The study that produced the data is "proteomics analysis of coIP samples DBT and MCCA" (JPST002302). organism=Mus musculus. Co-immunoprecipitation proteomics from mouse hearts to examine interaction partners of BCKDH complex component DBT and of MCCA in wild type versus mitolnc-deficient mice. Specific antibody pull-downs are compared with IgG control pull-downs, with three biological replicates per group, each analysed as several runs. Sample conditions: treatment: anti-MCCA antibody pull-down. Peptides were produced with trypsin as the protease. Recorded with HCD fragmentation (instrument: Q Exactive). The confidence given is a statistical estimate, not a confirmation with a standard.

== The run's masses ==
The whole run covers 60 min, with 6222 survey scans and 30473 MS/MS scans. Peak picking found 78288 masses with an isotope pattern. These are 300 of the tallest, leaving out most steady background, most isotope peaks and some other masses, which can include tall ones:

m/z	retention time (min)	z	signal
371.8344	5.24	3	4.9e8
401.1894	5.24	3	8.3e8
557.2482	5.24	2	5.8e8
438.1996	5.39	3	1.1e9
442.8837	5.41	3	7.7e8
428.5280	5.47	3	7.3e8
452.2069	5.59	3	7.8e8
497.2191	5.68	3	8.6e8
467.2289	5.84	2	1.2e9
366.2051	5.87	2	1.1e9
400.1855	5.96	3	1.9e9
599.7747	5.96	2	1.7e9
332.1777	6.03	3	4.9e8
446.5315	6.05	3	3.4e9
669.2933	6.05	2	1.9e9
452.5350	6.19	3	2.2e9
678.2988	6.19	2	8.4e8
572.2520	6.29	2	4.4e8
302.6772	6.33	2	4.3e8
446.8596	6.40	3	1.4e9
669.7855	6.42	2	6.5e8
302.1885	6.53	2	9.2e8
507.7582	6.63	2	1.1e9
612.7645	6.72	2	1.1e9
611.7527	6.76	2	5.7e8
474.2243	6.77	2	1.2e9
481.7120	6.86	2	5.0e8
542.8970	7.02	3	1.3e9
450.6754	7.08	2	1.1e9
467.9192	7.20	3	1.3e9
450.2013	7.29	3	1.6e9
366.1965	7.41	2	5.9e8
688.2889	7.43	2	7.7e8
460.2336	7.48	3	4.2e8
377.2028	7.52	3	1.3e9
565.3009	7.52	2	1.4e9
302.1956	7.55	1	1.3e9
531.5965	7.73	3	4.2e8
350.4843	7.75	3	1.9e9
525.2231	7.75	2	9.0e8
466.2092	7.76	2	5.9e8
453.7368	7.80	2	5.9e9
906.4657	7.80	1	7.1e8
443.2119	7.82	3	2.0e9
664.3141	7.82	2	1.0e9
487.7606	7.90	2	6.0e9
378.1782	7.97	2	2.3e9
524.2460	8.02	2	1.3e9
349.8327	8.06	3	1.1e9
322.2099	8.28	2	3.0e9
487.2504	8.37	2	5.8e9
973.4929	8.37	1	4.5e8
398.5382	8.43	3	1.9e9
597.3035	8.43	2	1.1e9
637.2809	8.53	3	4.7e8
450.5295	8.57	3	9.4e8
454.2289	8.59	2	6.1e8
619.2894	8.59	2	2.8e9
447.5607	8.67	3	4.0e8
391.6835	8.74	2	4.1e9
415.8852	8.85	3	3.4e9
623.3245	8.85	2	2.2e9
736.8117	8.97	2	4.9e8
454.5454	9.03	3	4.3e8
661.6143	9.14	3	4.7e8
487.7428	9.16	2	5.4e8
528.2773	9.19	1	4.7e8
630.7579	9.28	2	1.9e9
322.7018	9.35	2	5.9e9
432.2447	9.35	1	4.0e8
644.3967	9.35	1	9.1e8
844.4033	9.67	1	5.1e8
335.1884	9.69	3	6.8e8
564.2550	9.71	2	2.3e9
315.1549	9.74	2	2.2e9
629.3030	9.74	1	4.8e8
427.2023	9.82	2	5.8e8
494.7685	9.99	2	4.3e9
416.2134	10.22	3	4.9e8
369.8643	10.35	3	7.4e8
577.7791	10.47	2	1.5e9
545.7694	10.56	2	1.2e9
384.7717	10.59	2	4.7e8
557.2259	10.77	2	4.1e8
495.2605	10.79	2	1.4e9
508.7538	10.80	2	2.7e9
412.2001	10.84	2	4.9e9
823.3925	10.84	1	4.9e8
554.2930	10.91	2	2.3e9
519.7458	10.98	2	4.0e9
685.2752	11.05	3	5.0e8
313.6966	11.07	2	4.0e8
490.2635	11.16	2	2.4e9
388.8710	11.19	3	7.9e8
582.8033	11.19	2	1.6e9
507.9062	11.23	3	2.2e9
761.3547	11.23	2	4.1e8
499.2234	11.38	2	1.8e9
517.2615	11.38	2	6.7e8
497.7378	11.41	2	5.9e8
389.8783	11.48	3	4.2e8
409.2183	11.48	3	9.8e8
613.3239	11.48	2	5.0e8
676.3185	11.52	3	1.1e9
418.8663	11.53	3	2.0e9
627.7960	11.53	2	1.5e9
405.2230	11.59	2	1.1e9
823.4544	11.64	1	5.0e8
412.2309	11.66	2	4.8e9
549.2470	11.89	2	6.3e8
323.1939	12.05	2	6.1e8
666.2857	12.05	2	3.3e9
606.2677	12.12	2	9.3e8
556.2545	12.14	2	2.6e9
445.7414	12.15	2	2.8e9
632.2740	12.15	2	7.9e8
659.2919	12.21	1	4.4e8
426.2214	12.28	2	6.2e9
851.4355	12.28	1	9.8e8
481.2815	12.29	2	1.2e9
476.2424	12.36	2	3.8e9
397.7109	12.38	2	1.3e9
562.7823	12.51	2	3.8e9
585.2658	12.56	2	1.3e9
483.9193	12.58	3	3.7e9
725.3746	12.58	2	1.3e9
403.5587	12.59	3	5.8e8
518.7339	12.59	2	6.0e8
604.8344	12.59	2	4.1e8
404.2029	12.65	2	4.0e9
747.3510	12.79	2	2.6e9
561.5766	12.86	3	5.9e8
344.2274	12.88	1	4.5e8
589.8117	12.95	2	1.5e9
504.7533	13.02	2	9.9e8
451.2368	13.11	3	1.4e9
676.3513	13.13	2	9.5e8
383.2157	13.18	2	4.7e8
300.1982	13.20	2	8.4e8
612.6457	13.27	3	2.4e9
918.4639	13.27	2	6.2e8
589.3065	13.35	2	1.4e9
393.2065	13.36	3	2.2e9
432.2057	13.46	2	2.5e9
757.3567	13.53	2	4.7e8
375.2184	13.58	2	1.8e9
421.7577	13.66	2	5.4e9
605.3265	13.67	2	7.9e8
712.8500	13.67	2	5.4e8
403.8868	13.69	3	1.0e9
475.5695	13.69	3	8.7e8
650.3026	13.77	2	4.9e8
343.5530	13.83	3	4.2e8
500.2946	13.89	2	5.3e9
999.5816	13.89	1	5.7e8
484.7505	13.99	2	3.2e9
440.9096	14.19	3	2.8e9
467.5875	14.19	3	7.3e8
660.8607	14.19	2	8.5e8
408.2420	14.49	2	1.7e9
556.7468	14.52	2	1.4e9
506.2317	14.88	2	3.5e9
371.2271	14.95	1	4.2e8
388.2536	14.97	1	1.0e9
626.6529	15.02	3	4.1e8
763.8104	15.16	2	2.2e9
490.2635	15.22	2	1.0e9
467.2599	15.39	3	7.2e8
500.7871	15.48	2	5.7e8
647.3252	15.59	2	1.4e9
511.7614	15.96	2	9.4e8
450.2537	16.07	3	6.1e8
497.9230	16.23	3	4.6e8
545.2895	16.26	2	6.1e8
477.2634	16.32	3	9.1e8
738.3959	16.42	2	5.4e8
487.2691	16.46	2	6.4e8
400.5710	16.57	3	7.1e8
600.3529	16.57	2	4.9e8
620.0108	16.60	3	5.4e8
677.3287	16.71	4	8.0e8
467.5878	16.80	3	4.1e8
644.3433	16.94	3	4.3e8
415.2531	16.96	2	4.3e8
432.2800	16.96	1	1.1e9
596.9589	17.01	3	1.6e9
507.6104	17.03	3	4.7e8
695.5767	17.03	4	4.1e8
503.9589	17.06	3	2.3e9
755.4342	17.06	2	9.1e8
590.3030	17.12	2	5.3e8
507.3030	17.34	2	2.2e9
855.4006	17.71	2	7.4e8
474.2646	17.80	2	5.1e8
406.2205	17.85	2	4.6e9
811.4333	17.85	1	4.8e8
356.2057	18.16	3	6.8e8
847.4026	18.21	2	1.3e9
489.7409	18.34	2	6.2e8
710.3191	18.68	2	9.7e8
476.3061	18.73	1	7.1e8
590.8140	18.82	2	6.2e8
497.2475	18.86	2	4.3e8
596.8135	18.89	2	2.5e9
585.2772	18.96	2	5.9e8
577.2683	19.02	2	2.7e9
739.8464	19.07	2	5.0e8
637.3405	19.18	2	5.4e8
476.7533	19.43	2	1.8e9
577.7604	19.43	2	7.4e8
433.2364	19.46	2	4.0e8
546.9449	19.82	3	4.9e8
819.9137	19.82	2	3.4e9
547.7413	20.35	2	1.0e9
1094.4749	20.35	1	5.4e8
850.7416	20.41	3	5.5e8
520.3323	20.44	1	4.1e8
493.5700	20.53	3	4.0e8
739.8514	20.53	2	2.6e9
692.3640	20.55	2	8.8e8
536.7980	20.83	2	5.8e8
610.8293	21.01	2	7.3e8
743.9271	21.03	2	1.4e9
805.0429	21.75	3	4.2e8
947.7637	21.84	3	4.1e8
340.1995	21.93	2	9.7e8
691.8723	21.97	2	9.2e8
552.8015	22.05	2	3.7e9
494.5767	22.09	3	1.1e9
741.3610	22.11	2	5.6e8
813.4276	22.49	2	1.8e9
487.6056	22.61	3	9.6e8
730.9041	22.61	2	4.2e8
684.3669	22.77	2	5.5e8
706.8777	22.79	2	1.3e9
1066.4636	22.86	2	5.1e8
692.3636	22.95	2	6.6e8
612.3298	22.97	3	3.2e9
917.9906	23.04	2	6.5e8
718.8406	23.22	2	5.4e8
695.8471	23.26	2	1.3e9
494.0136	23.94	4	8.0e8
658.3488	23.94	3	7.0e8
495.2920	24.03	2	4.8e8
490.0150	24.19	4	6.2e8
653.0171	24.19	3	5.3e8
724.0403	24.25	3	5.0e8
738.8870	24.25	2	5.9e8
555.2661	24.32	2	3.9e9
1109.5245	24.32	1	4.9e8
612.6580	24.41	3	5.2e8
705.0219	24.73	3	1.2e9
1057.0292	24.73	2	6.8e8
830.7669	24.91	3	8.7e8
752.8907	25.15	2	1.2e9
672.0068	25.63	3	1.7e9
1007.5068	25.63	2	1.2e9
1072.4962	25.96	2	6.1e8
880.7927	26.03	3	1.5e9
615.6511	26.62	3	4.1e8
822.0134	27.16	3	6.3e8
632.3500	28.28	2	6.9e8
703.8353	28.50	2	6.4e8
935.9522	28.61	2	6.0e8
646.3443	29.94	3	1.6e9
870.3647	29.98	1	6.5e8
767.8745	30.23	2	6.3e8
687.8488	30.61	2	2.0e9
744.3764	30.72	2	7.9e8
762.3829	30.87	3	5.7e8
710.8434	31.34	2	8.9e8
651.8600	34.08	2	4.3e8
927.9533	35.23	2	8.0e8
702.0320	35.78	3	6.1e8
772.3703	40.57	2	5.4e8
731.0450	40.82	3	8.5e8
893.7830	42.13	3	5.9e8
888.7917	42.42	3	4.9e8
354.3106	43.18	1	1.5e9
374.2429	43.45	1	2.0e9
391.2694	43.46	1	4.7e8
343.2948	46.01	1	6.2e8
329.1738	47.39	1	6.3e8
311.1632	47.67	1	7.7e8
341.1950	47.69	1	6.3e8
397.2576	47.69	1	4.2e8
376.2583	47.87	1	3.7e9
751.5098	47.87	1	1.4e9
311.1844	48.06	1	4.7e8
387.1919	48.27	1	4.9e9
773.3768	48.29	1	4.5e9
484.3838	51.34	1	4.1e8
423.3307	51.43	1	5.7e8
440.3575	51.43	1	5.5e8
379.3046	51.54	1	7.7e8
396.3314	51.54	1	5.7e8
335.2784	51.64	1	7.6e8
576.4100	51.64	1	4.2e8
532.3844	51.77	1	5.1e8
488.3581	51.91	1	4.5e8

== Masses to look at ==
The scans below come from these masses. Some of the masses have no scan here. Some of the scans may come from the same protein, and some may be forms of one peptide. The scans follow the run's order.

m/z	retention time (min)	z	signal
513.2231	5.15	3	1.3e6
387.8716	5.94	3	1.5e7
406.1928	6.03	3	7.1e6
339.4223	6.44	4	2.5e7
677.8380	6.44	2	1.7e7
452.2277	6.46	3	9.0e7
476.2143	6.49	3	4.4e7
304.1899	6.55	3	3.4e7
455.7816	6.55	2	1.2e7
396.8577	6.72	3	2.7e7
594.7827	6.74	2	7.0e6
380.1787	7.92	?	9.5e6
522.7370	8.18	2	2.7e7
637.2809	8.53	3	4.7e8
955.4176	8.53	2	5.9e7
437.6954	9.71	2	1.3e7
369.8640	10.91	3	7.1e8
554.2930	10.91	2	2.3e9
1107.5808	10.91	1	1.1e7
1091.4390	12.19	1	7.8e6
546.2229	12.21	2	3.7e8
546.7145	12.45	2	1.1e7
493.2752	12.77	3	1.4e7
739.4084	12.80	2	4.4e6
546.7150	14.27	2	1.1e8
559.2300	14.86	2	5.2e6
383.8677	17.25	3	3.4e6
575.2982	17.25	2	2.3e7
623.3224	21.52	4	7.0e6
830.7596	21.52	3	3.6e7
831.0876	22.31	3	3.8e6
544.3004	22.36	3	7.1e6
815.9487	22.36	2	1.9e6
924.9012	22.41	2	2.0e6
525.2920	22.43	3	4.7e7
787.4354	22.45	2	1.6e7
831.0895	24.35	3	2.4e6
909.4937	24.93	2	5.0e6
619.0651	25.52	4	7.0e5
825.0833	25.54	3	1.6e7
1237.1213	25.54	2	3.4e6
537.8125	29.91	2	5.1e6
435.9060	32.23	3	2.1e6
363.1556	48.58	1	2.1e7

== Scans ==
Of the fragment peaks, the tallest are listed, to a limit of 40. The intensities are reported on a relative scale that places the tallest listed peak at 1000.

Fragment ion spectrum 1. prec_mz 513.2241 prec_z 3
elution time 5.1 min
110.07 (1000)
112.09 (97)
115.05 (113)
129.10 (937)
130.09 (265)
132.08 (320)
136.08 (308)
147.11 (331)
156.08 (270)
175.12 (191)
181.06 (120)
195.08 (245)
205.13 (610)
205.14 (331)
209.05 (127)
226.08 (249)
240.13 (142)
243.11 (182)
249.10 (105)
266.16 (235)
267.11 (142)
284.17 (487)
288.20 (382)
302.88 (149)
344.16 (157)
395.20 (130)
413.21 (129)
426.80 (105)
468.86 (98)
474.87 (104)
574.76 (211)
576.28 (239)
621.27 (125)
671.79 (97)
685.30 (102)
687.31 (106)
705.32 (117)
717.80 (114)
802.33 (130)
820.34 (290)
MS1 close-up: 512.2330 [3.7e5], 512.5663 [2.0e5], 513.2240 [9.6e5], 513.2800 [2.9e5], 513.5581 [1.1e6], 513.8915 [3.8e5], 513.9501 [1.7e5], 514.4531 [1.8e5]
Putative peptide: NQM[+15.9949]AEKDEYEHK
Match confidence: 0.99
Source protein: Heat shock-related 70 kDa protein 2 (Hspa2, P17156)
Peak assignments:
110.07 Imm-H
129.10 y1-18
130.09 y1-17
136.08 Imm-Y
147.11 y1
226.08 b2-17
243.11 b2
249.10 internal-EH-18
266.16 y2-18
267.11 internal-EH
284.17 y2
344.16 y5-18^2+
395.20 y3-18
413.21 y3
574.76 y9^2+
576.28 y4
687.31 y5-18
705.32 y5
802.33 y6-18
820.34 y6

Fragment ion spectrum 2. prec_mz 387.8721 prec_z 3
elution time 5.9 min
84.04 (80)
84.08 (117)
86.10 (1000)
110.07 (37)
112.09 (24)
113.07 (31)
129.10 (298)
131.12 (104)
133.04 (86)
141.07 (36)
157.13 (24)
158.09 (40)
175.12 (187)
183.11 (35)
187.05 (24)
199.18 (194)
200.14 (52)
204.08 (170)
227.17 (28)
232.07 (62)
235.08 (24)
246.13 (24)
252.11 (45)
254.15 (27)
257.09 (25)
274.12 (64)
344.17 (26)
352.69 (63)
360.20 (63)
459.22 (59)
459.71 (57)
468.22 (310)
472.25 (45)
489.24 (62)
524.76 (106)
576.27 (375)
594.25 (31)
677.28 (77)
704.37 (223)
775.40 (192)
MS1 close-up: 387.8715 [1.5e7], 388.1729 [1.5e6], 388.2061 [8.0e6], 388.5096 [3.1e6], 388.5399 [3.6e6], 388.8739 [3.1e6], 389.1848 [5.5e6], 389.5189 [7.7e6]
Putative peptide: ILC[+57.0215]AKSENAR
Match confidence: 0.99
Peak assignments:
84.04 Imm-E-18
84.08 Imm-K-17
86.10 Imm-L/I
112.09 Imm-R-17
133.04 Imm-C(cam)
158.09 y1-17
175.12 y1
199.18 a2
200.14 internal-AK
204.08 internal-C[+57.0215]A-28
227.17 b2
232.07 internal-C[+57.0215]A
246.13 internal-LC[+57.0215]-28
274.12 internal-LC[+57.0215]
344.17 y6-17^2+
352.69 y6^2+
360.20 y3
459.22 y8-18^2+
459.71 y8-17^2+
468.22 y8^2+
489.24 y4
524.76 y9^2+
576.27 y5
704.37 y6
775.40 y7

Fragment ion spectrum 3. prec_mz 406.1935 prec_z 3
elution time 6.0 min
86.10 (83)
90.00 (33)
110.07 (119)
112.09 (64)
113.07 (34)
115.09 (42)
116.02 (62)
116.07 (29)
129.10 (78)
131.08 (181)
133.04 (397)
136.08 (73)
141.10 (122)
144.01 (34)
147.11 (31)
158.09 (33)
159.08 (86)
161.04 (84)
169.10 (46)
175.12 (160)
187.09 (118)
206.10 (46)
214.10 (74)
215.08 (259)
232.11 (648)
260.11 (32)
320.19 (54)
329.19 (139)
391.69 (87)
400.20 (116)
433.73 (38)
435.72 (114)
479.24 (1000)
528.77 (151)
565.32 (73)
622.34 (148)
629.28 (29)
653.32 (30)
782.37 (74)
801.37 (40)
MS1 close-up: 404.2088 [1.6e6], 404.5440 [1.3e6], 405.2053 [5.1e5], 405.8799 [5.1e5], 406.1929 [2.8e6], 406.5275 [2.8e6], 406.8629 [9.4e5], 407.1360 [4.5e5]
Putative peptide: C[+57.0215]VSAC[+57.0215]GPRPGR
Match confidence: 0.99
Peak assignments:
112.09 Imm-R-17
131.08 internal-SA-28
133.04 a1
158.09 y1-17
159.08 internal-SA
175.12 y1
232.11 a2
260.11 b2
320.19 y6^2+
329.19 y3
391.69 y7-17^2+
400.20 y7^2+
435.72 y8^2+
479.24 y9^2+
528.77 y10^2+
565.32 y5-17
622.34 y6-17
782.37 y7-17

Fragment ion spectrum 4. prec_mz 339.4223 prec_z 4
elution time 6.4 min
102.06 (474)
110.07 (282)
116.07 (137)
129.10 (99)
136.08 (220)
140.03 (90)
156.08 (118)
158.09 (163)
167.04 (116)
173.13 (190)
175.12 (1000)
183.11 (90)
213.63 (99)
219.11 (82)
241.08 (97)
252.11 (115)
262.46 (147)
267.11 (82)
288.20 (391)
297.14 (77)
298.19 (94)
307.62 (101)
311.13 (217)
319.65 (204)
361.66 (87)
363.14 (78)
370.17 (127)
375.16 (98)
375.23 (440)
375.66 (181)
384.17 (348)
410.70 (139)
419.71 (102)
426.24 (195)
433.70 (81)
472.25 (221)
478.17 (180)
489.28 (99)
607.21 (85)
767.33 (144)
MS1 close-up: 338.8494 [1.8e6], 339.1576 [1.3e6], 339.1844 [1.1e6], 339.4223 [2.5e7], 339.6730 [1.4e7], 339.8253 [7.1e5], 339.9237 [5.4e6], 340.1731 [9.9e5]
Putative peptide: KNHEEEVNSLR
Match confidence: 0.99
Peak assignments:
102.06 Imm-E
110.07 Imm-H
158.09 y1-17
175.12 y1
252.11 internal-NH
267.11 internal-HE
288.20 y2
311.13 b5-17^2+
319.65 b5^2+
375.16 b6-18^2+
375.23 y3
375.66 b6-17^2+
384.17 b6^2+
433.70 b7^2+
472.25 y4-17
489.28 y4
767.33 b6

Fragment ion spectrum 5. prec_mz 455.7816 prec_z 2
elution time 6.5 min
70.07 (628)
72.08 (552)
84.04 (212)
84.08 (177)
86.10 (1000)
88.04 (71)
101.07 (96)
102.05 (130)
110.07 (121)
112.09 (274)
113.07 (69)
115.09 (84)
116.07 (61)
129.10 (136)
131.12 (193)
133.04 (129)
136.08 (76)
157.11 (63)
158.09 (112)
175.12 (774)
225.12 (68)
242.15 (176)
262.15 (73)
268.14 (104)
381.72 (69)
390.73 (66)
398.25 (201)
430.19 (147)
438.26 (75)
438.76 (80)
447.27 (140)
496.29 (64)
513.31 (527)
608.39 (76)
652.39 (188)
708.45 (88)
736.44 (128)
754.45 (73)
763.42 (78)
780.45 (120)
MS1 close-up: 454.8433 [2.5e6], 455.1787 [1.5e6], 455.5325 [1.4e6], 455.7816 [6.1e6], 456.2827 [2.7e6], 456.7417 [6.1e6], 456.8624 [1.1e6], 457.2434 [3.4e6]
Putative peptide: LQRPQLR
Match confidence: 0.75
Source protein: Dynamin-like GTPase OPA1, mitochondrial (Opa1, P58281), if the peptide is right
Peak assignments:
70.07 Imm-P
84.04 Imm-Q-17
86.10 Imm-L/I
101.07 Imm-Q
112.09 Imm-R-17
157.11 y1-18
158.09 y1-17
175.12 y1
225.12 b2-17
242.15 b2
390.73 y6-17^2+
398.25 b3
447.27 precursor-17^2+
496.29 y4-17
513.31 y4
652.39 y5-17
708.45 a6
736.44 b6
780.45 y6-17

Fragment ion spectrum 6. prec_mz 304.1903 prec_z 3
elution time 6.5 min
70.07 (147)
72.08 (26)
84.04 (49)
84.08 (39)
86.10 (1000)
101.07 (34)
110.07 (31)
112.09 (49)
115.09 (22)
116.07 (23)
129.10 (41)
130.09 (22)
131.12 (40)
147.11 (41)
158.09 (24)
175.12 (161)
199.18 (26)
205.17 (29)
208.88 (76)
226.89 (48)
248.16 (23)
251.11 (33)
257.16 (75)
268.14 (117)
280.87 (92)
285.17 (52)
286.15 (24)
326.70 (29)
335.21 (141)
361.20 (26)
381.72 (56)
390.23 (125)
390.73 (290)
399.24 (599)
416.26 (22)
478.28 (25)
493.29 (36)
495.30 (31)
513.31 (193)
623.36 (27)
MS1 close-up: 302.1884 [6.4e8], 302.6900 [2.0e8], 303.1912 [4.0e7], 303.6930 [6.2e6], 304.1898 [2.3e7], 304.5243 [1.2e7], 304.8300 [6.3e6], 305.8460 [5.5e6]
Putative peptide: LQRPQLR
Match confidence: 0.99
Source protein: Dynamin-like GTPase OPA1, mitochondrial (Opa1, P58281)
Peak assignments:
70.07 Imm-P
84.04 Imm-Q-17
86.10 Imm-L/I
101.07 Imm-Q
112.09 Imm-R-17
158.09 y1-17
175.12 y1
257.16 y4^2+
285.17 internal-QR
326.70 y5-17^2+
335.21 y5^2+
390.73 y6-17^2+
399.24 y6^2+
416.26 y3
478.28 b4-17
495.30 b4
513.31 y4
623.36 b5

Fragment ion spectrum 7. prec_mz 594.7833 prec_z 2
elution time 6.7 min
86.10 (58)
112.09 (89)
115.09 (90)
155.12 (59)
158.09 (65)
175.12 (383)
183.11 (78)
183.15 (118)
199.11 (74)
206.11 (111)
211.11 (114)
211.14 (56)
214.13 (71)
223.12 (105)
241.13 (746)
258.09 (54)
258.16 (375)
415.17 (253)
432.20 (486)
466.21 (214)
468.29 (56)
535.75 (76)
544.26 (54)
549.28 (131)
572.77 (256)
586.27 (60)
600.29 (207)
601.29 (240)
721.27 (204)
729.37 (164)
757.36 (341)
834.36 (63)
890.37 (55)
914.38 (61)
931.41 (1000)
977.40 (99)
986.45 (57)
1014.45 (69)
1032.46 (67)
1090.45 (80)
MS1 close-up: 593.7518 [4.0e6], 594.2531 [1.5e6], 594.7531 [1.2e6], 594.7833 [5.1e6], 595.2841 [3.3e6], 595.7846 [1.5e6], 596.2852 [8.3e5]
Putative peptide: TRPIC[+57.0215]EPC[+57.0215]R
Match confidence: 0.99
Peak assignments:
86.10 Imm-L/I
112.09 Imm-R-17
158.09 y1-17
175.12 y1
183.15 internal-PI-28
211.14 internal-PI
241.13 b2-17
258.09 internal-PC[+57.0215]
258.16 b2
415.17 y3-17
432.20 y3
466.21 y7^2+
468.29 b4
535.75 y8-17^2+
544.26 y8^2+
586.27 precursor-17^2+
721.27 y5
729.37 a6
757.36 b6
834.36 y6
914.38 y7-17
931.41 y7
986.45 a8
1014.45 b8

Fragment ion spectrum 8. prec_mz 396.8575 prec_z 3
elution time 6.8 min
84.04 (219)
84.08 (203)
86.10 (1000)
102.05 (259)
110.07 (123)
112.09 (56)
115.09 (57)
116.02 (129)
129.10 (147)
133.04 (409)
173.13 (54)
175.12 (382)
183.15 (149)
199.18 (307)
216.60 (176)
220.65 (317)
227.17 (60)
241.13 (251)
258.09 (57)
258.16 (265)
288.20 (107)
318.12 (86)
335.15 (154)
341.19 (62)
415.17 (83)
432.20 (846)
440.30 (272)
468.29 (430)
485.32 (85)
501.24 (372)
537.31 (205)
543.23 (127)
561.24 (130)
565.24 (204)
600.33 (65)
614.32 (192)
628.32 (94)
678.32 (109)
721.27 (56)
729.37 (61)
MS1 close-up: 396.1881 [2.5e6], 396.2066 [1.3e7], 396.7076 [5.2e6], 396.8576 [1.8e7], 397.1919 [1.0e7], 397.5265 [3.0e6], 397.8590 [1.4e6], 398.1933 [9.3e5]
Same neutral mass as scan 7, in a different charge state and at about the same time. Shared peaks include that scan's b2, b4, y1, y3 and y5.
Putative peptide: TRPIC[+57.0215]EPC[+57.0215]R
Match confidence: 0.99
Peak assignments:
84.04 Imm-E-18
86.10 Imm-L/I
102.05 Imm-E
112.09 Imm-R-17
133.04 Imm-C(cam)
175.12 y1
216.60 y3^2+
241.13 b2-17
258.09 internal-PC[+57.0215]
258.16 b2
318.12 y2-17
335.15 y2
415.17 y3-17
432.20 y3
440.30 a4
468.29 b4
543.23 y4-18
561.24 y4
600.33 a5
628.32 b5
721.27 y5

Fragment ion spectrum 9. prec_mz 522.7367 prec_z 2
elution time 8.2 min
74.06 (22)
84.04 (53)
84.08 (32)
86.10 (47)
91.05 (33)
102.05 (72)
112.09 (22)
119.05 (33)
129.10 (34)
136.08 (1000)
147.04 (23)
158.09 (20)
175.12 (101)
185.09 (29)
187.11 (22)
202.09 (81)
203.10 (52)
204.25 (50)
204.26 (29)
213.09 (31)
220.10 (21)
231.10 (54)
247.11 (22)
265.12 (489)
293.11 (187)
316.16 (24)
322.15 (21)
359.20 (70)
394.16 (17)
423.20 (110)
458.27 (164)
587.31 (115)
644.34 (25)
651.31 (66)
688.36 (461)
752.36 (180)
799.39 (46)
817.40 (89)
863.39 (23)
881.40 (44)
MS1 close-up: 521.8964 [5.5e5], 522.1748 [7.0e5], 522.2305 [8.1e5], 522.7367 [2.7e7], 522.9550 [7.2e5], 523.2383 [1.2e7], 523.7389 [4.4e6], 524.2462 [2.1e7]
Putative peptide: YETEVTM[+15.9949]R
Match confidence: 0.99
Peak assignments:
74.06 Imm-T
84.04 Imm-E-18
102.05 Imm-E
112.09 Imm-R-17
136.08 Imm-Y
158.09 y1-17
175.12 y1
203.10 internal-ET-28
213.09 internal-ET-18
231.10 internal-ET
265.12 a2
293.11 b2
322.15 y2
359.20 y3-64
394.16 b3
423.20 y3
458.27 y4-64
587.31 y5-64
651.31 y5
688.36 y6-64
752.36 y6
817.40 y7-64
863.39 y7-18
881.40 y7

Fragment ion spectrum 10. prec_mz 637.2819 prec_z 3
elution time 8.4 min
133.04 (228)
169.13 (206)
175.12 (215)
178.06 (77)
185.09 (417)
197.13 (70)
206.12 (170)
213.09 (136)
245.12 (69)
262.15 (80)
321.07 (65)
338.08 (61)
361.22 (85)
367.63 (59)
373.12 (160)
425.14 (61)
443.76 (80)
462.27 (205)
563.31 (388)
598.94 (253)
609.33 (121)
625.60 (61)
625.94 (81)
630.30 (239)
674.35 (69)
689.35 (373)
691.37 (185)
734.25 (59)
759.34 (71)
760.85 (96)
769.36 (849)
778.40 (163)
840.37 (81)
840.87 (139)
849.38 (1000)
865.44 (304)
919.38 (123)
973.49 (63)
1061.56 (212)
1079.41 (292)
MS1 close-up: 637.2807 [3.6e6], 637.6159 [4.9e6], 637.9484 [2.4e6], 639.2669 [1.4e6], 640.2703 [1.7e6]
Putative peptide: DPC[+57.0215]C[+57.0215]C[+57.0215]RPVSSTQTVSR
Match confidence: 0.98
Peak assignments:
133.04 Imm-C(cam)
169.13 internal-PV-28
175.12 y1
185.09 a2
197.13 internal-PV
213.09 b2
245.12 y2-17
262.15 y2
321.07 internal-C[+57.0215]C[+57.0215]
361.22 y3
373.12 b3
425.14 b6^2+
462.27 y4
598.94 y15^3+
609.33 y11^2+
674.35 y6-17
689.35 y12^2+
691.37 y6
734.25 internal-PC[+57.0215]C[+57.0215]C[+57.0215]R
760.85 y13-17^2+
769.36 y13^2+
778.40 y7
840.37 y14-18^2+
840.87 y14-17^2+
849.38 y14^2+
865.44 y8
1061.56 y10

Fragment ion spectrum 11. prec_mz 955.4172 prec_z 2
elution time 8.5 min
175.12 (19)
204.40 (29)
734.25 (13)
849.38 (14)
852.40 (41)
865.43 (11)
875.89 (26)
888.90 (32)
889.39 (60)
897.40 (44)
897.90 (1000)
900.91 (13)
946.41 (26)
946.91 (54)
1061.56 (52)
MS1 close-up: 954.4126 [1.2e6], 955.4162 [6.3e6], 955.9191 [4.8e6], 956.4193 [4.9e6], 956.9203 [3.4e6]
Same neutral mass as scan 10, at another charge and at about the same time. The peaks in common include that scan's y1, y8, y10 and y14^2+.
Putative peptide: DPC[+57.0215]C[+57.0215]C[+57.0215]RPVSSTQTVSR
Match confidence: 0.90
Peak assignments:
175.12 y1
734.25 internal-PC[+57.0215]C[+57.0215]C[+57.0215]R
849.38 y14^2+
865.43 y8
888.90 y15-18^2+
889.39 y15-17^2+
897.90 y15^2+
946.41 precursor-18^2+
946.91 precursor-17^2+
1061.56 y10

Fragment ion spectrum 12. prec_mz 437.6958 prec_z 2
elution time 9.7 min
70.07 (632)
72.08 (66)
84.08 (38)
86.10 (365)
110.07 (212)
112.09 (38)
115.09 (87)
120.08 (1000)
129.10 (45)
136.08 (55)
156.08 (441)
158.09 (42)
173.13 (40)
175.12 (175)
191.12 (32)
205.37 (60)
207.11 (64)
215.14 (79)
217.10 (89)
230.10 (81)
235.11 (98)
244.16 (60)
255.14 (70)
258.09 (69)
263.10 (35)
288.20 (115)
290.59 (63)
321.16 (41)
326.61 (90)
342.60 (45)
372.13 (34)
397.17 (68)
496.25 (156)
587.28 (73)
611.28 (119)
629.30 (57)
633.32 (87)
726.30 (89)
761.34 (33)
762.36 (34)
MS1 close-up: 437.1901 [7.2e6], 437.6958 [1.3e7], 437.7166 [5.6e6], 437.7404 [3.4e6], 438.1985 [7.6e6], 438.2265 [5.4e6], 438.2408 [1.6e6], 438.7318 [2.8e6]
Putative peptide: PC[+57.0215]NTFVH
Match confidence: 0.50
Other possibilities: FDDGTYR via the M+1 peak (0.25)
More than one sequence is compatible with the scan.
Peak assignments (best match):
70.07 Imm-P
72.08 Imm-V
110.07 Imm-H
120.08 Imm-F
156.08 y1
230.10 a2
255.14 y2
258.09 b2
372.13 b3

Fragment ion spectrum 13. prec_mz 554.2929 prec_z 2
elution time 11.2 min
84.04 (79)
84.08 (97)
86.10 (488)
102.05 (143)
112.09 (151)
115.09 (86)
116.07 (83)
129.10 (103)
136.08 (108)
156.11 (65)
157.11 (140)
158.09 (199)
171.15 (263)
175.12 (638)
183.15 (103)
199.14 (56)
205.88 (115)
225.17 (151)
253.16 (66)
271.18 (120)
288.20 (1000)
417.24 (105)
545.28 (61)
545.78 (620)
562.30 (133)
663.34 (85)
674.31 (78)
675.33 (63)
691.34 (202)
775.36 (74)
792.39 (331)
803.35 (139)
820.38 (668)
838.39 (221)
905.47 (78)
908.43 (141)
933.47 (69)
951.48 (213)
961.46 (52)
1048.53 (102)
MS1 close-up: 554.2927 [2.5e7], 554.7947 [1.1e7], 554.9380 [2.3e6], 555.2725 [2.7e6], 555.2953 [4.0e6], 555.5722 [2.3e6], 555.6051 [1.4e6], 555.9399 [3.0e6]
Putative peptide: RLYEEEIR
Match confidence: 0.99
Peak assignments:
84.04 Imm-E-18
86.10 Imm-L/I
102.05 Imm-E
112.09 Imm-R-17
136.08 Imm-Y
157.11 y1-18
158.09 y1-17
175.12 y1
253.16 b2-17
271.18 y2-17
288.20 y2
417.24 y3
545.78 precursor-17^2+
562.30 b4
663.34 a5
674.31 b5-17
675.33 y5
691.34 b5
792.39 a6
803.35 b6-17
820.38 b6
838.39 y6
905.47 a7
933.47 b7
951.48 y7

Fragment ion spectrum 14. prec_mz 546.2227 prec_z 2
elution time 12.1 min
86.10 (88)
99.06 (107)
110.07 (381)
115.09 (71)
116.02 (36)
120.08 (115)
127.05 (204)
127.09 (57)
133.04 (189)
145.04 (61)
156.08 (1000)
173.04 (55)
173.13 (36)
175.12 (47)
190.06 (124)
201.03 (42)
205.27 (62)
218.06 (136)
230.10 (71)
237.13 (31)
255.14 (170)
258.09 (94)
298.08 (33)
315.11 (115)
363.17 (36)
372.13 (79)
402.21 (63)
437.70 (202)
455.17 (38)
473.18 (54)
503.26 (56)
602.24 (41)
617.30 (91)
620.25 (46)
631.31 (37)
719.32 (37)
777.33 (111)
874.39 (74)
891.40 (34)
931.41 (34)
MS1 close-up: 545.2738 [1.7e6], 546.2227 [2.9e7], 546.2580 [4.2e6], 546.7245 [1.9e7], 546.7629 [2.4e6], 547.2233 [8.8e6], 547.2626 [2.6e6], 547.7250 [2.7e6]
Putative peptide: C[+57.0215]GPC[+57.0215]NTFVH
Match confidence: 0.99
Peak assignments:
110.07 Imm-H
120.08 Imm-F
133.04 a1
156.08 y1
190.06 a2
218.06 b2
230.10 internal-PC[+57.0215]-28
237.13 y2-18
255.14 y2
258.09 internal-PC[+57.0215]
315.11 b3
363.17 internal-NTF
372.13 internal-PC[+57.0215]N
402.21 y3
437.70 y7^2+
473.18 internal-PC[+57.0215]NT
503.26 y4
617.30 y5
620.25 internal-PC[+57.0215]NTF
719.32 internal-PC[+57.0215]NTFV
777.33 y6
874.39 y7
931.41 y8

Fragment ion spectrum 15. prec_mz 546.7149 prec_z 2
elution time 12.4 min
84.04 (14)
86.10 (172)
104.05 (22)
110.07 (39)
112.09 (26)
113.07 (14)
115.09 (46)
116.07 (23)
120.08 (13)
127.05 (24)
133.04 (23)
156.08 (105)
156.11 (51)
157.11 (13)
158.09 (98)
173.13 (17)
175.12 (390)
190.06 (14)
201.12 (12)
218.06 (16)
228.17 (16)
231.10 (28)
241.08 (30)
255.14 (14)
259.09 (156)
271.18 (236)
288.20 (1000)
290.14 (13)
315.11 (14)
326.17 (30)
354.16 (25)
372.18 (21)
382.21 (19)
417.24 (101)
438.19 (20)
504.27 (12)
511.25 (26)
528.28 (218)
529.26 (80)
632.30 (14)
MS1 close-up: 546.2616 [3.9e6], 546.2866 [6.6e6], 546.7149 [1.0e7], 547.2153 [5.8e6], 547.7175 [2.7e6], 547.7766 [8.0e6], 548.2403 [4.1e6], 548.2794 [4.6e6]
Putative peptide: C[+57.0215]GPC[+57.0215]N[+0.9840]TFVH
Match confidence: 0.45
Peak assignments:
110.07 Imm-H
120.08 Imm-F
133.04 a1
156.08 y1
190.06 a2
218.06 b2
255.14 y2
315.11 b3
438.19 y7^2+

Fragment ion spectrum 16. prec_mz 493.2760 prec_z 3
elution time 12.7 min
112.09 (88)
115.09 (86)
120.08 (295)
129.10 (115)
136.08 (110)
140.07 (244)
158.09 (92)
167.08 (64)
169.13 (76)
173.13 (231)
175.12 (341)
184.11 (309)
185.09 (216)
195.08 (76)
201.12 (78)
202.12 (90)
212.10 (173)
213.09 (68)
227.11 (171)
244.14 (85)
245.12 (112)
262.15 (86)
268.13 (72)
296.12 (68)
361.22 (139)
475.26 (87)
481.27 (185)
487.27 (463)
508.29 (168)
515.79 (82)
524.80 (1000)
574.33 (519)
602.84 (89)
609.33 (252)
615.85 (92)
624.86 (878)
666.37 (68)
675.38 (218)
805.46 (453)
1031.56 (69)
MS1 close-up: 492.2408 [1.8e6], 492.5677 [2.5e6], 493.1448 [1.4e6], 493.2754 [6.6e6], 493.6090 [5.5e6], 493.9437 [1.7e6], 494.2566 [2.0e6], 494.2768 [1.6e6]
Putative peptide: TQTVSRPVTFVSR
Match confidence: 0.98
Peak assignments:
112.09 Imm-R-17
120.08 Imm-F
158.09 y1-17
173.13 internal-TV-28
175.12 y1
201.12 internal-TV
202.12 a2
212.10 b2-18
213.09 b2-17
244.14 y2-18
245.12 y2-17
262.15 y2
361.22 y3
487.27 precursor-18^3+
508.29 y4
515.79 y9-18^2+
524.80 y9^2+
574.33 y10^2+
609.33 y5
615.85 y11-18^2+
624.86 y11^2+
805.46 y7
1031.56 y9-17

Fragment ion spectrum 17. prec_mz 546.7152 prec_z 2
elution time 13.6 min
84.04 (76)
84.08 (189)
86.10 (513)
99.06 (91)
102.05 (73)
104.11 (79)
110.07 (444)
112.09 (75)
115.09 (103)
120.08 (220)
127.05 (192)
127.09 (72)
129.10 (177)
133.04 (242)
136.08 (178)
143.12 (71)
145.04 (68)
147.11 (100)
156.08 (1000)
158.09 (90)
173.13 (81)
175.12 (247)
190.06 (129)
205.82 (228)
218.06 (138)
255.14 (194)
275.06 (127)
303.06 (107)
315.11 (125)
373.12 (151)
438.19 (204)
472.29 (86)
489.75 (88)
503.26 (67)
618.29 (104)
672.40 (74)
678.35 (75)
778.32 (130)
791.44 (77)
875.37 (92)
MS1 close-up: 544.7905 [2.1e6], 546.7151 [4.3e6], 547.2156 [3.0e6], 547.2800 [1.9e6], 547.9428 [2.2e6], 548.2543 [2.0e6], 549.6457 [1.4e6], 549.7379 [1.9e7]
Against scan 14, this peptide measures about 0.98 Da heavier. Recurring here: that scan's b2, b3, y1, y2 and y4. Shifted by that mass, divided by the ion's charge: scan 14's y5 to 618.29, y6 to 778.32, y7 to 875.37, y7^2+ to 438.19.
Putative peptide: C[+57.0215]GPC[+57.0215]N[+0.9840]TFVH
Match confidence: 0.99
Peak assignments:
110.07 Imm-H
120.08 Imm-F
133.04 a1
156.08 y1
190.06 a2
218.06 b2
255.14 y2
315.11 b3
373.12 internal-PC[+57.0215]N[+0.9840]
438.19 y7^2+
503.26 y4
618.29 y5
778.32 y6
875.37 y7

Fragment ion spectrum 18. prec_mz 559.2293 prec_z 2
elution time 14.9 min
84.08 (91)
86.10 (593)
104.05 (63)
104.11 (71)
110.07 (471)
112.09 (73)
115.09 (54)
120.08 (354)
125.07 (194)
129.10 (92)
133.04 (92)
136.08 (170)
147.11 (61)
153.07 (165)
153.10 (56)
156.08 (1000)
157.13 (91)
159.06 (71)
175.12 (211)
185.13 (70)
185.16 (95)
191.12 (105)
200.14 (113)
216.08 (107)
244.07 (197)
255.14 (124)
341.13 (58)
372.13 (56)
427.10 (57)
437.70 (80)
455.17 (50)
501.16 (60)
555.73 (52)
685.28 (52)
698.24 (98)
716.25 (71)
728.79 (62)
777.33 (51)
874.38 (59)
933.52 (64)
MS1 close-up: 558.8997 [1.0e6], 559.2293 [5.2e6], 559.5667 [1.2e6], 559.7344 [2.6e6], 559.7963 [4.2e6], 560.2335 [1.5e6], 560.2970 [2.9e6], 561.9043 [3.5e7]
Against scan 14, this peptide measures about 26.01 Da heavier. Shared peaks include that scan's y1, y2, y6, y7 and y7^2+. Moved by the same mass: that scan's b2 to 244.07, b3 to 341.13.
Putative peptide: [+26.0157]-C[+57.0215]GPC[+57.0215]NTFVH
Match confidence: 0.90
Peak assignments:
110.07 Imm-H
120.08 Imm-F
133.04 Imm-C(cam)
156.08 y1
159.06 a1
216.08 a2
244.07 b2
255.14 y2
341.13 b3
372.13 internal-PC[+57.0215]N
437.70 y7^2+
501.16 b4
698.24 b6-18
716.25 b6
777.33 y6
874.38 y7

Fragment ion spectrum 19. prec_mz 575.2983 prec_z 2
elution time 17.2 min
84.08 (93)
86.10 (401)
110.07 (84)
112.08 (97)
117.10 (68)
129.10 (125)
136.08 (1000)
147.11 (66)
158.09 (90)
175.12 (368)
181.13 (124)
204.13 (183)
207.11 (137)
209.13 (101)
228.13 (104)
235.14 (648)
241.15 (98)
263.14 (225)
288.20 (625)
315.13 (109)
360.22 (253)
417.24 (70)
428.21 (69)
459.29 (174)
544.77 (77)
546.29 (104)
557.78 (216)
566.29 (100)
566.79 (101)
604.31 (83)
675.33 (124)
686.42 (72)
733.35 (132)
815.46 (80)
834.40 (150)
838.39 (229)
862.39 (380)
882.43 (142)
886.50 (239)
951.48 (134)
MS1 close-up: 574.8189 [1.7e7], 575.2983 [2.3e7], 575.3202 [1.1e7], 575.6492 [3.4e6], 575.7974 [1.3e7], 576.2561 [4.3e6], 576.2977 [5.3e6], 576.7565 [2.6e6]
Compared with scan 13, the neutral mass is about 42.01 Da heavier. Shared peaks include that scan's y1, y2, y3, y5, y6 and y7. Shifted by that mass: that scan's b4 to 604.31, b5 to 733.35, b6 to 862.39.
Putative peptide: [+42.0106]-RLYEEEIR
Match confidence: 0.85
Peak assignments:
86.10 Imm-L/I
136.08 Imm-Y
158.09 y1-17
175.12 y1
288.20 y2
417.24 y3
546.29 y4
566.29 precursor-18^2+
566.79 precursor-17^2+
604.31 b4
675.33 y5
733.35 b5
834.40 a6
838.39 y6
862.39 b6
951.48 y7

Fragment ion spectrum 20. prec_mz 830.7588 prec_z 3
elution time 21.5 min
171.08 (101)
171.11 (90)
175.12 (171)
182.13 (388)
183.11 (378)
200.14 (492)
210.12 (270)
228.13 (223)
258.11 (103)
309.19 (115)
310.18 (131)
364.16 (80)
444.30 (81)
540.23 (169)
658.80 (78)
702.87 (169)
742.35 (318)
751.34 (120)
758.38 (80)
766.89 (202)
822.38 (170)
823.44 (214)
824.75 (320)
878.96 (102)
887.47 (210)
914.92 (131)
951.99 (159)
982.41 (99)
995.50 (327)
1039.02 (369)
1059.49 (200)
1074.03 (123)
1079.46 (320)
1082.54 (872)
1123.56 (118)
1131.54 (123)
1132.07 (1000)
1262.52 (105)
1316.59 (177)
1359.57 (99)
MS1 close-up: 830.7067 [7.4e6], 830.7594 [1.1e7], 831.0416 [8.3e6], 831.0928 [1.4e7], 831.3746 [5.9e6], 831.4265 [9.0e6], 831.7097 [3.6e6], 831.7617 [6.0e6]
Putative peptide: QVVSSSEQLQSC[+57.0215]QTEIIELRR
Match confidence: 0.99
Peak assignments:
175.12 y1
200.14 a2
210.12 b2-18
228.13 b2
258.11 internal-EQ
309.19 b3-18
310.18 b3-17
444.30 y3
702.87 y11^2+
758.38 y12-17^2+
766.89 y12^2+
823.44 y13^2+
824.75 precursor-18^3+
878.96 y14-17^2+
887.47 y14^2+
951.99 y15^2+
995.50 y16^2+
1039.02 y17^2+
1074.03 y18-17^2+
1082.54 y18^2+
1123.56 y19-17^2+
1132.07 y19^2+
1316.59 b12-17

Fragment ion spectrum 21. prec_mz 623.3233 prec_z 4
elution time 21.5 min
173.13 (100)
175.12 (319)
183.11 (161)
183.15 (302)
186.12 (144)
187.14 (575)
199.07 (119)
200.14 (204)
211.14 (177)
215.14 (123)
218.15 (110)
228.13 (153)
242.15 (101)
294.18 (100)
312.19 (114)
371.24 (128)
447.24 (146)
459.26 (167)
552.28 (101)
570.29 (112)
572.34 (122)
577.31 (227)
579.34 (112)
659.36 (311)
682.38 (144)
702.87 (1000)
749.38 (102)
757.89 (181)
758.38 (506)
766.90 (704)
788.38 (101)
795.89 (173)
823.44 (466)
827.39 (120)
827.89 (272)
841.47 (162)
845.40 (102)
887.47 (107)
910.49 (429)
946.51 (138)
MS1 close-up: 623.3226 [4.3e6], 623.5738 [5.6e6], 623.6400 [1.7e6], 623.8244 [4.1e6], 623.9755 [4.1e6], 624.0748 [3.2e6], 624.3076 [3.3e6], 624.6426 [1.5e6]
Same neutral mass as scan 20, in a different charge state and at about the same time. Recurring here: scan 20's b2, y1, y11^2+, y12^2+, y13^2+ and y14^2+.
Putative peptide: QVVSSSEQLQSC[+57.0215]QTEIIELRR
Match confidence: 0.90
Peak assignments:
175.12 y1
200.14 a2
228.13 b2
242.15 internal-QL
570.29 b6-18
579.34 y9^2+
659.36 y10^2+
702.87 y11^2+
757.89 y12-18^2+
758.38 y12-17^2+
766.90 y12^2+
823.44 y13^2+
827.39 b8-18
845.40 b8
887.47 y14^2+

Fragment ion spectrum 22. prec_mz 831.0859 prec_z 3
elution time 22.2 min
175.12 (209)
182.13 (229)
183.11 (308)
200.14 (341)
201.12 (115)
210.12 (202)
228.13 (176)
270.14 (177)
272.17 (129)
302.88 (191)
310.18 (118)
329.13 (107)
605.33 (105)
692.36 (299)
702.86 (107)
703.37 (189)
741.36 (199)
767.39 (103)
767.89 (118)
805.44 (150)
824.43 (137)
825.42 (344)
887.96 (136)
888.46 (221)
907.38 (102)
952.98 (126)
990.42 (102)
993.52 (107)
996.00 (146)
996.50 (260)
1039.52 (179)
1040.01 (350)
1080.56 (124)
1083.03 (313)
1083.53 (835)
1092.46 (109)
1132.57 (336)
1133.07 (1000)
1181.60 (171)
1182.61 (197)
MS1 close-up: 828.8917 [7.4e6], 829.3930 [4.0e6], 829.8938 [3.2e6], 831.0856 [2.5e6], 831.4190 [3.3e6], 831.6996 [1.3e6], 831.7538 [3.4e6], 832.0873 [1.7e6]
Against scan 21, the neutral mass is about 0.97 Da heavier. Recurring here: scan 21's b2, y1 and y11^2+. Shifted by that mass, divided by the ion's charge: that scan's y12^2+ to 767.39, y14^2+ to 887.96.
Putative peptide: QVVSSSEQLQ[+0.9840]SC[+57.0215]QTEIIELRR
Match confidence: 0.65
Other possibilities: QVVSSSEQLQSC[+57.0215]Q[+0.9840]TEIIELRR (0.20)
These differ only in where the modification sits.
Peak assignments (best match):
175.12 y1
200.14 a2
210.12 b2-18
228.13 b2
310.18 b3-17
702.86 y11^2+
767.39 y12^2+
767.89 y12^2+ isotope
825.42 precursor-17^3+
887.96 y14^2+
888.46 y14^2+ isotope
996.00 y16^2+
996.50 y16^2+ isotope
1039.52 y17^2+
1040.01 y17^2+ isotope
1083.03 y18^2+
1132.57 y19^2+

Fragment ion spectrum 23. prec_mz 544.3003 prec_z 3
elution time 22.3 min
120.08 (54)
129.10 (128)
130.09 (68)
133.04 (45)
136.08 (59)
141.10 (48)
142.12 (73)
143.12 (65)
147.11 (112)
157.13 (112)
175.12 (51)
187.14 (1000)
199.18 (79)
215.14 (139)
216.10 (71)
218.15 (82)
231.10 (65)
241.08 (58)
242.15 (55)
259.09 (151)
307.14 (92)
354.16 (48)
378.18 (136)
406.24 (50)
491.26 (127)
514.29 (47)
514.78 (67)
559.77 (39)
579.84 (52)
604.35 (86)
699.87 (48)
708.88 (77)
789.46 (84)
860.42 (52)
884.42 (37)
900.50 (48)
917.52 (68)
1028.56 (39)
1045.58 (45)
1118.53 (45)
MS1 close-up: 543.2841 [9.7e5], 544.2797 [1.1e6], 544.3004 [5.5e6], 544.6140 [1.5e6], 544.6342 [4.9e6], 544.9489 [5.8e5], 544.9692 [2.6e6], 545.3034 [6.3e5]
Putative peptide: TIEELQQK[+57.0215]ILC[+57.0215]AK
Match confidence: 0.90
Peak assignments:
129.10 y1-18
130.09 y1-17
133.04 Imm-C(cam)
147.11 y1
187.14 a2
215.14 b2
218.15 y2
231.10 internal-EE-28
241.08 internal-EE-18
242.15 internal-LQ
259.09 internal-EE
378.18 y3
491.26 y4
514.78 y8-17^2+
579.84 y9^2+
604.35 y5
699.87 y11-18^2+
708.88 y11^2+
789.46 y6
900.50 y7-17
917.52 y7
1028.56 y8-17
1045.58 y8

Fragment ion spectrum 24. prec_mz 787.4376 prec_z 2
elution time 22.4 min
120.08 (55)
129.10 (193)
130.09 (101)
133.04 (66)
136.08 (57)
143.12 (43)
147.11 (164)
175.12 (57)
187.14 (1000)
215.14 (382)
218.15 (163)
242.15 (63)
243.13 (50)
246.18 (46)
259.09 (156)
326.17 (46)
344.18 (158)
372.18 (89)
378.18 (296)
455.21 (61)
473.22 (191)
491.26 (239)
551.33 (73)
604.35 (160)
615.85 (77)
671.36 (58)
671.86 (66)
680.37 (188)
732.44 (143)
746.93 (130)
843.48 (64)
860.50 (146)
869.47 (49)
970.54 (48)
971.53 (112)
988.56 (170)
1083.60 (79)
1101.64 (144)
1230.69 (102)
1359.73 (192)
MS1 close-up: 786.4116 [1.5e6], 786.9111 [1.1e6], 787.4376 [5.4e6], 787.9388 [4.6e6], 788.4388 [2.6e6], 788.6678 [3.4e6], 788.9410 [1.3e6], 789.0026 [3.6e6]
Against scan 23, this peptide measures about 57.02 Da lighter. Shared peaks include that scan's b2, y1, y2, y3, y4 and y5. Shifted by that mass, divided by the ion's charge: scan 23's y6 to 732.44, y7 to 860.50, y8 to 988.56, y9^2+ to 551.33, y11^2+ to 680.37.
Putative peptide: TIEELQQKILC[+57.0215]AK
Match confidence: 0.99
Peak assignments:
129.10 y1-18
130.09 y1-17
133.04 Imm-C(cam)
147.11 y1
187.14 a2
215.14 b2
218.15 y2
242.15 internal-LQ
243.13 internal-IE
259.09 internal-EE
326.17 b3-18
344.18 b3
372.18 internal-IEE
378.18 y3
455.21 b4-18
473.22 b4
491.26 y4
551.33 y9^2+
604.35 y5
615.85 y10^2+
671.36 y11-18^2+
671.86 y11-17^2+
680.37 y11^2+
732.44 y6
843.48 y7-17
860.50 y7
971.53 y8-17
988.56 y8
1083.60 b9
1101.64 y9
1230.69 y10
1359.73 y11

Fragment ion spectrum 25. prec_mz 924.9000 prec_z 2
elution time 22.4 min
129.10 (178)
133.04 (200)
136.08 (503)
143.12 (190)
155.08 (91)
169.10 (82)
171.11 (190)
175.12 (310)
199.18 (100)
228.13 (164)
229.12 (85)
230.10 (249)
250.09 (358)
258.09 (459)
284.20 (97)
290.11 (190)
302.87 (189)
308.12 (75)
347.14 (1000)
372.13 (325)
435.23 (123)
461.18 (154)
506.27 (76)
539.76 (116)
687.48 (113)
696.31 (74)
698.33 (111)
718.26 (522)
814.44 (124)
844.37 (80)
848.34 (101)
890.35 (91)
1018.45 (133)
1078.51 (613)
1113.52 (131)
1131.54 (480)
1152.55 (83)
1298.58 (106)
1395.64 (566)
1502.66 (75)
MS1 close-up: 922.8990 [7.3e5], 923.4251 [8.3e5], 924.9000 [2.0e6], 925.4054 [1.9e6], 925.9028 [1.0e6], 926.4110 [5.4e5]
Putative peptide: GLLDSEDC[+57.0215]KLPC[+57.0215]NPC[+57.0215]A
Match confidence: 0.99
Peak assignments:
133.04 Imm-C(cam)
143.12 a2
171.11 b2
250.09 y2
284.20 b3
347.14 y3
372.13 internal-PC[+57.0215]N
461.18 y4
718.26 y6
890.35 b8
1018.45 b9
1113.52 b10-18
1131.54 b10
1502.66 b13

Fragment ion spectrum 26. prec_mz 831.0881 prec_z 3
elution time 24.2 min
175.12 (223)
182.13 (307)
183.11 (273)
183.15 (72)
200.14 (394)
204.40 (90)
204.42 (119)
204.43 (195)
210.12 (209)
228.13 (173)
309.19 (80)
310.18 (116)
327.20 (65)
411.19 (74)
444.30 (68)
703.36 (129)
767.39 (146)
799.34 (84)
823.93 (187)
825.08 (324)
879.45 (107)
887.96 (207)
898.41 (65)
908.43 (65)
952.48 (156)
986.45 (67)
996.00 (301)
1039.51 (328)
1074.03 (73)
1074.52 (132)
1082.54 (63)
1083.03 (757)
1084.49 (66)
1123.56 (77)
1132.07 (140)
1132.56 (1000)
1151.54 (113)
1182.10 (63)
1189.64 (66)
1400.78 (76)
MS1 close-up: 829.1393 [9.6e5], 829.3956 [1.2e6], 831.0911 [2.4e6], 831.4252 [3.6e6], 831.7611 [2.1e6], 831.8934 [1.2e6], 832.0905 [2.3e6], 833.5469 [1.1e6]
Compared with scan 21, the neutral mass is about 0.98 Da heavier. Shared peaks include scan 21's b2 and y1. Shifted by that mass, divided by the ion's charge: scan 21's y11^2+ to 703.36, y12^2+ to 767.39, y13^2+ to 823.93, y14^2+ to 887.96.
Putative peptide: QVVSSSEQLQSC[+57.0215]Q[+0.9840]TEIIELRR
Match confidence: 0.85
Peak assignments:
175.12 y1
200.14 a2
210.12 b2-18
228.13 b2
309.19 b3-18
310.18 b3-17
327.20 b3
444.30 y3
703.36 y11^2+
767.39 y12^2+
823.93 y13^2+
825.08 precursor-18^3+
879.45 y14-17^2+
887.96 y14^2+
952.48 y15^2+
996.00 y16^2+
1039.51 y17^2+
1074.03 y18-18^2+
1074.52 y18-17^2+
1083.03 y18^2+
1123.56 y19-18^2+
1132.56 y19^2+
1182.10 y20^2+

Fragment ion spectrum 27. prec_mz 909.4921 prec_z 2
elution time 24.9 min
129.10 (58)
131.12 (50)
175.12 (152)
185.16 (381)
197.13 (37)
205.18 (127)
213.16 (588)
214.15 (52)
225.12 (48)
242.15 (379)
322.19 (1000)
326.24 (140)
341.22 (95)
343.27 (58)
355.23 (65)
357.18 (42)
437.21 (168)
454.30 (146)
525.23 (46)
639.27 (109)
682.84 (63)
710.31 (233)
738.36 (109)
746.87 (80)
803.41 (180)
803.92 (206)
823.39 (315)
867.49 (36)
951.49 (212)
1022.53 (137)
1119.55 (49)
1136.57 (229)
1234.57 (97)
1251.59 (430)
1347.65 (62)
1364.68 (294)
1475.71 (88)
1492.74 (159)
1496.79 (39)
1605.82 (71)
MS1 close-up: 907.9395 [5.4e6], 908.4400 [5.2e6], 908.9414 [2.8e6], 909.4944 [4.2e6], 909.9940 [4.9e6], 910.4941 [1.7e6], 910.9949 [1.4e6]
Putative peptide: unassigned

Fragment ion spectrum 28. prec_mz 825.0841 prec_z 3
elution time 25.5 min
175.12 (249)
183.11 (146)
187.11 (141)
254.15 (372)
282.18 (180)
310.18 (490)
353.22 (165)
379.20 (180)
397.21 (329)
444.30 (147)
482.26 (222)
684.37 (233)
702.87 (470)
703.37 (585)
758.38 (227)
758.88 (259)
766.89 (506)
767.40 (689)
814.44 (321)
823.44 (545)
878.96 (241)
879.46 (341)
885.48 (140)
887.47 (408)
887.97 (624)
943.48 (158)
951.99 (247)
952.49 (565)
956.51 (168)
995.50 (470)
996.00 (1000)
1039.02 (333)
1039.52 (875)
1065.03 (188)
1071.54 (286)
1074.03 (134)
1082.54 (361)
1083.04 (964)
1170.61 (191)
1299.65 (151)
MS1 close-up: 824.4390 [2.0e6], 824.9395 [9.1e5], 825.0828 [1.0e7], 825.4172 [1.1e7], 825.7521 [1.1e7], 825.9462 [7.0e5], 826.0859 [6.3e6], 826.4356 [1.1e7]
Against scan 20, this peptide measures about 17.02 Da lighter. Shared peaks include that scan's y11^2+, y12^2+, y13^2+, y14^2+, y15^2+, y16^2+, y17^2+ and y18^2+.
Putative peptide: [-17.0265]-QVVSSSEQLQSC[+57.0215]QTEIIELRR
Match confidence: 0.99
Peak assignments:
175.12 y1
183.11 a2
187.11 internal-VS
282.18 a3
310.18 b3
379.20 b4-18
397.21 b4
444.30 y3
702.87 y11^2+
703.37 y11^2+ isotope
758.38 y12-17^2+
758.88 y12-17^2+ isotope
766.89 y12^2+
767.40 y12^2+ isotope
823.44 y13^2+
878.96 y14-17^2+
879.46 y14-17^2+ isotope
887.47 y14^2+
887.97 y14^2+ isotope
943.48 y15-17^2+
951.99 y15^2+
995.50 y16^2+
996.00 y16^2+ isotope
1039.02 y17^2+
1074.03 y18-17^2+
1082.54 y18^2+

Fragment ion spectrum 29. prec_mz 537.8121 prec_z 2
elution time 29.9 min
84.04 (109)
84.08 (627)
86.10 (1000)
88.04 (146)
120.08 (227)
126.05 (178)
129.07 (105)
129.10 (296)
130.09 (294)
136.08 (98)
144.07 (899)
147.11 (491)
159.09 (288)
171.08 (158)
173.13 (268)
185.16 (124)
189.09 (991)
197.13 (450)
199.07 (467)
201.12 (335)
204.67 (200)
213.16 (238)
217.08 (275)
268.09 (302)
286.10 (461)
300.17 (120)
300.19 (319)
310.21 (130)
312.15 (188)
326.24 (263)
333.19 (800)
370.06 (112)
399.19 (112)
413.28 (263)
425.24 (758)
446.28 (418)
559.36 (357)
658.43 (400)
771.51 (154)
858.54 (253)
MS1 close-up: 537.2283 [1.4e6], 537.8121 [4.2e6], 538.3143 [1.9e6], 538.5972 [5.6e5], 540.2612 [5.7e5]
Putative peptide: DTSLVILWK
Match confidence: 0.99
Source protein: Myomesin 2 (Myom2, Q14BI5)
Peak assignments:
84.08 Imm-K-17
86.10 Imm-L/I
88.04 a1
129.10 y1-18
130.09 y1-17
147.11 y1
159.09 Imm-W
173.13 internal-SL-28
185.16 internal-LV-28
189.09 a2
199.07 b2-18
201.12 internal-SL
213.16 internal-LV
217.08 b2
286.10 b3-18
300.17 internal-LW
300.19 internal-SLV
326.24 internal-LVI
333.19 y2
399.19 b4-18
413.28 internal-SLVI
446.28 y3
559.36 y4
658.43 y5
771.51 y6
858.54 y7

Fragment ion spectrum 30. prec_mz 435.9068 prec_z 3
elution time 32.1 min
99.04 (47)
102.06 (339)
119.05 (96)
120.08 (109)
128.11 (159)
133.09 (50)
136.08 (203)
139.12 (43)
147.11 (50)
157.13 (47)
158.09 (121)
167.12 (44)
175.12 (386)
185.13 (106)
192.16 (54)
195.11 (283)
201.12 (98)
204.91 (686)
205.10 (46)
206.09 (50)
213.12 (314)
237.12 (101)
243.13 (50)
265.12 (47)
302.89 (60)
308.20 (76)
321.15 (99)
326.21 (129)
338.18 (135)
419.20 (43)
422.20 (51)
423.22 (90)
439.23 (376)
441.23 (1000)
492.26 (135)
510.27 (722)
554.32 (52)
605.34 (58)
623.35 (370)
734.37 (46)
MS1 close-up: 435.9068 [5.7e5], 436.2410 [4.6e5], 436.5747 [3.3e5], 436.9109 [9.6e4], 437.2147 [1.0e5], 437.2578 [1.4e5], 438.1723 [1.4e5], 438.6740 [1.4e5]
Putative peptide: [+27.9949]-LALDIEIATYR
Match confidence: 0.45
Other possibilities: [+27.9949]-LALDLEIATYR (0.45)
The I/L forms fit the peaks equally well.
Source protein: Keratin, type II cytoskeletal 1 (KRT1, P04264, Homo sapiens) (or a close relative), a common contaminant
Peak assignments (best match):
102.06 Imm-E
136.08 Imm-Y
158.09 y1-17
175.12 y1
185.13 a2
195.11 b2-18
213.12 b2
237.12 internal-TY-28
243.13 internal-IE
265.12 internal-TY
308.20 b3-18
321.15 y2-17
326.21 b3
338.18 y2
422.20 y3-17
423.22 b4-18
439.23 y3
441.23 b4
492.26 y4-18
510.27 y4
554.32 b5
605.34 y5-18
623.35 y5

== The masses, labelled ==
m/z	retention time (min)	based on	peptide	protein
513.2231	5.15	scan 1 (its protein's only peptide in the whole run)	NQM[+15.9949]AEKDEYEHK	Hspa2 (rests on one peptide)
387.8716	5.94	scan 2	ILC[+57.0215]AKSENAR	-
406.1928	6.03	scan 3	C[+57.0215]VSAC[+57.0215]GPRPGR	-
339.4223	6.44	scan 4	KNHEEEVNSLR	-
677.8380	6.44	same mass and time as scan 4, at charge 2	KNHEEEVNSLR	-
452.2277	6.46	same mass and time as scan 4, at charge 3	KNHEEEVNSLR	-
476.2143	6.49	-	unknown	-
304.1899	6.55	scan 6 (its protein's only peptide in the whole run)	LQRPQLR	Opa1 (rests on one peptide)
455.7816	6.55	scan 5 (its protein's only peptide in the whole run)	LQRPQLR (uncertain)	Opa1, if the peptide is right (rests on one peptide)
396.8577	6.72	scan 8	TRPIC[+57.0215]EPC[+57.0215]R	-
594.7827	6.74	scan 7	TRPIC[+57.0215]EPC[+57.0215]R	-
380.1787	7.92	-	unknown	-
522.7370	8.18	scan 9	YETEVTM[+15.9949]R	-
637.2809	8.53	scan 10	DPC[+57.0215]C[+57.0215]C[+57.0215]RPVSSTQTVSR	-
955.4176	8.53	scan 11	DPC[+57.0215]C[+57.0215]C[+57.0215]RPVSSTQTVSR	-
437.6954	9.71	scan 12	PC[+57.0215]NTFVH (uncertain)	-
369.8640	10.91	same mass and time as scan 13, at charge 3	RLYEEEIR	-
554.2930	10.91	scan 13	RLYEEEIR	-
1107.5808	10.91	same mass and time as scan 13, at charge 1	RLYEEEIR	-
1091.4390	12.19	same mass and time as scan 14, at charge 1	C[+57.0215]GPC[+57.0215]NTFVH	-
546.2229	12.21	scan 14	C[+57.0215]GPC[+57.0215]NTFVH	-
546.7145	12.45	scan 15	C[+57.0215]GPC[+57.0215]N[+0.9840]TFVH (only a guess)	-
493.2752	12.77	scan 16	TQTVSRPVTFVSR	-
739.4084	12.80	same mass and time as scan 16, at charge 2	TQTVSRPVTFVSR	-
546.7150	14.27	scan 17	C[+57.0215]GPC[+57.0215]N[+0.9840]TFVH	-
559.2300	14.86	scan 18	[+26.0157]-C[+57.0215]GPC[+57.0215]NTFVH	-
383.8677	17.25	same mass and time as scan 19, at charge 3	[+42.0106]-RLYEEEIR	-
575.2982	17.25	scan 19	[+42.0106]-RLYEEEIR	-
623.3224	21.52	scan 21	QVVSSSEQLQSC[+57.0215]QTEIIELRR	-
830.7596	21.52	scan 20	QVVSSSEQLQSC[+57.0215]QTEIIELRR	-
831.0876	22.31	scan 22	QVVSSSEQLQ[+0.9840]SC[+57.0215]QTEIIELRR (site uncertain)	-
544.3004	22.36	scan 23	TIEELQQK[+57.0215]ILC[+57.0215]AK	-
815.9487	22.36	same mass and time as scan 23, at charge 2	TIEELQQK[+57.0215]ILC[+57.0215]AK	-
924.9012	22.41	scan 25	GLLDSEDC[+57.0215]KLPC[+57.0215]NPC[+57.0215]A	-
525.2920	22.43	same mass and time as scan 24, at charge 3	TIEELQQKILC[+57.0215]AK	-
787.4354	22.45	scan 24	TIEELQQKILC[+57.0215]AK	-
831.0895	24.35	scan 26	QVVSSSEQLQSC[+57.0215]Q[+0.9840]TEIIELRR	-
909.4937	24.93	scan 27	unknown	-
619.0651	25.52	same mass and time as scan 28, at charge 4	[-17.0265]-QVVSSSEQLQSC[+57.0215]QTEIIELRR	-
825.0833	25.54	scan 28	[-17.0265]-QVVSSSEQLQSC[+57.0215]QTEIIELRR	-
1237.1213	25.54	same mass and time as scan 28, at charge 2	[-17.0265]-QVVSSSEQLQSC[+57.0215]QTEIIELRR	-
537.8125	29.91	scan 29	DTSLVILWK	Myom2
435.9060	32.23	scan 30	[+27.9949]-LALDIEIATYR (I or L uncertain)	KRT1 of Homo sapiens (or a close relative), a contaminant
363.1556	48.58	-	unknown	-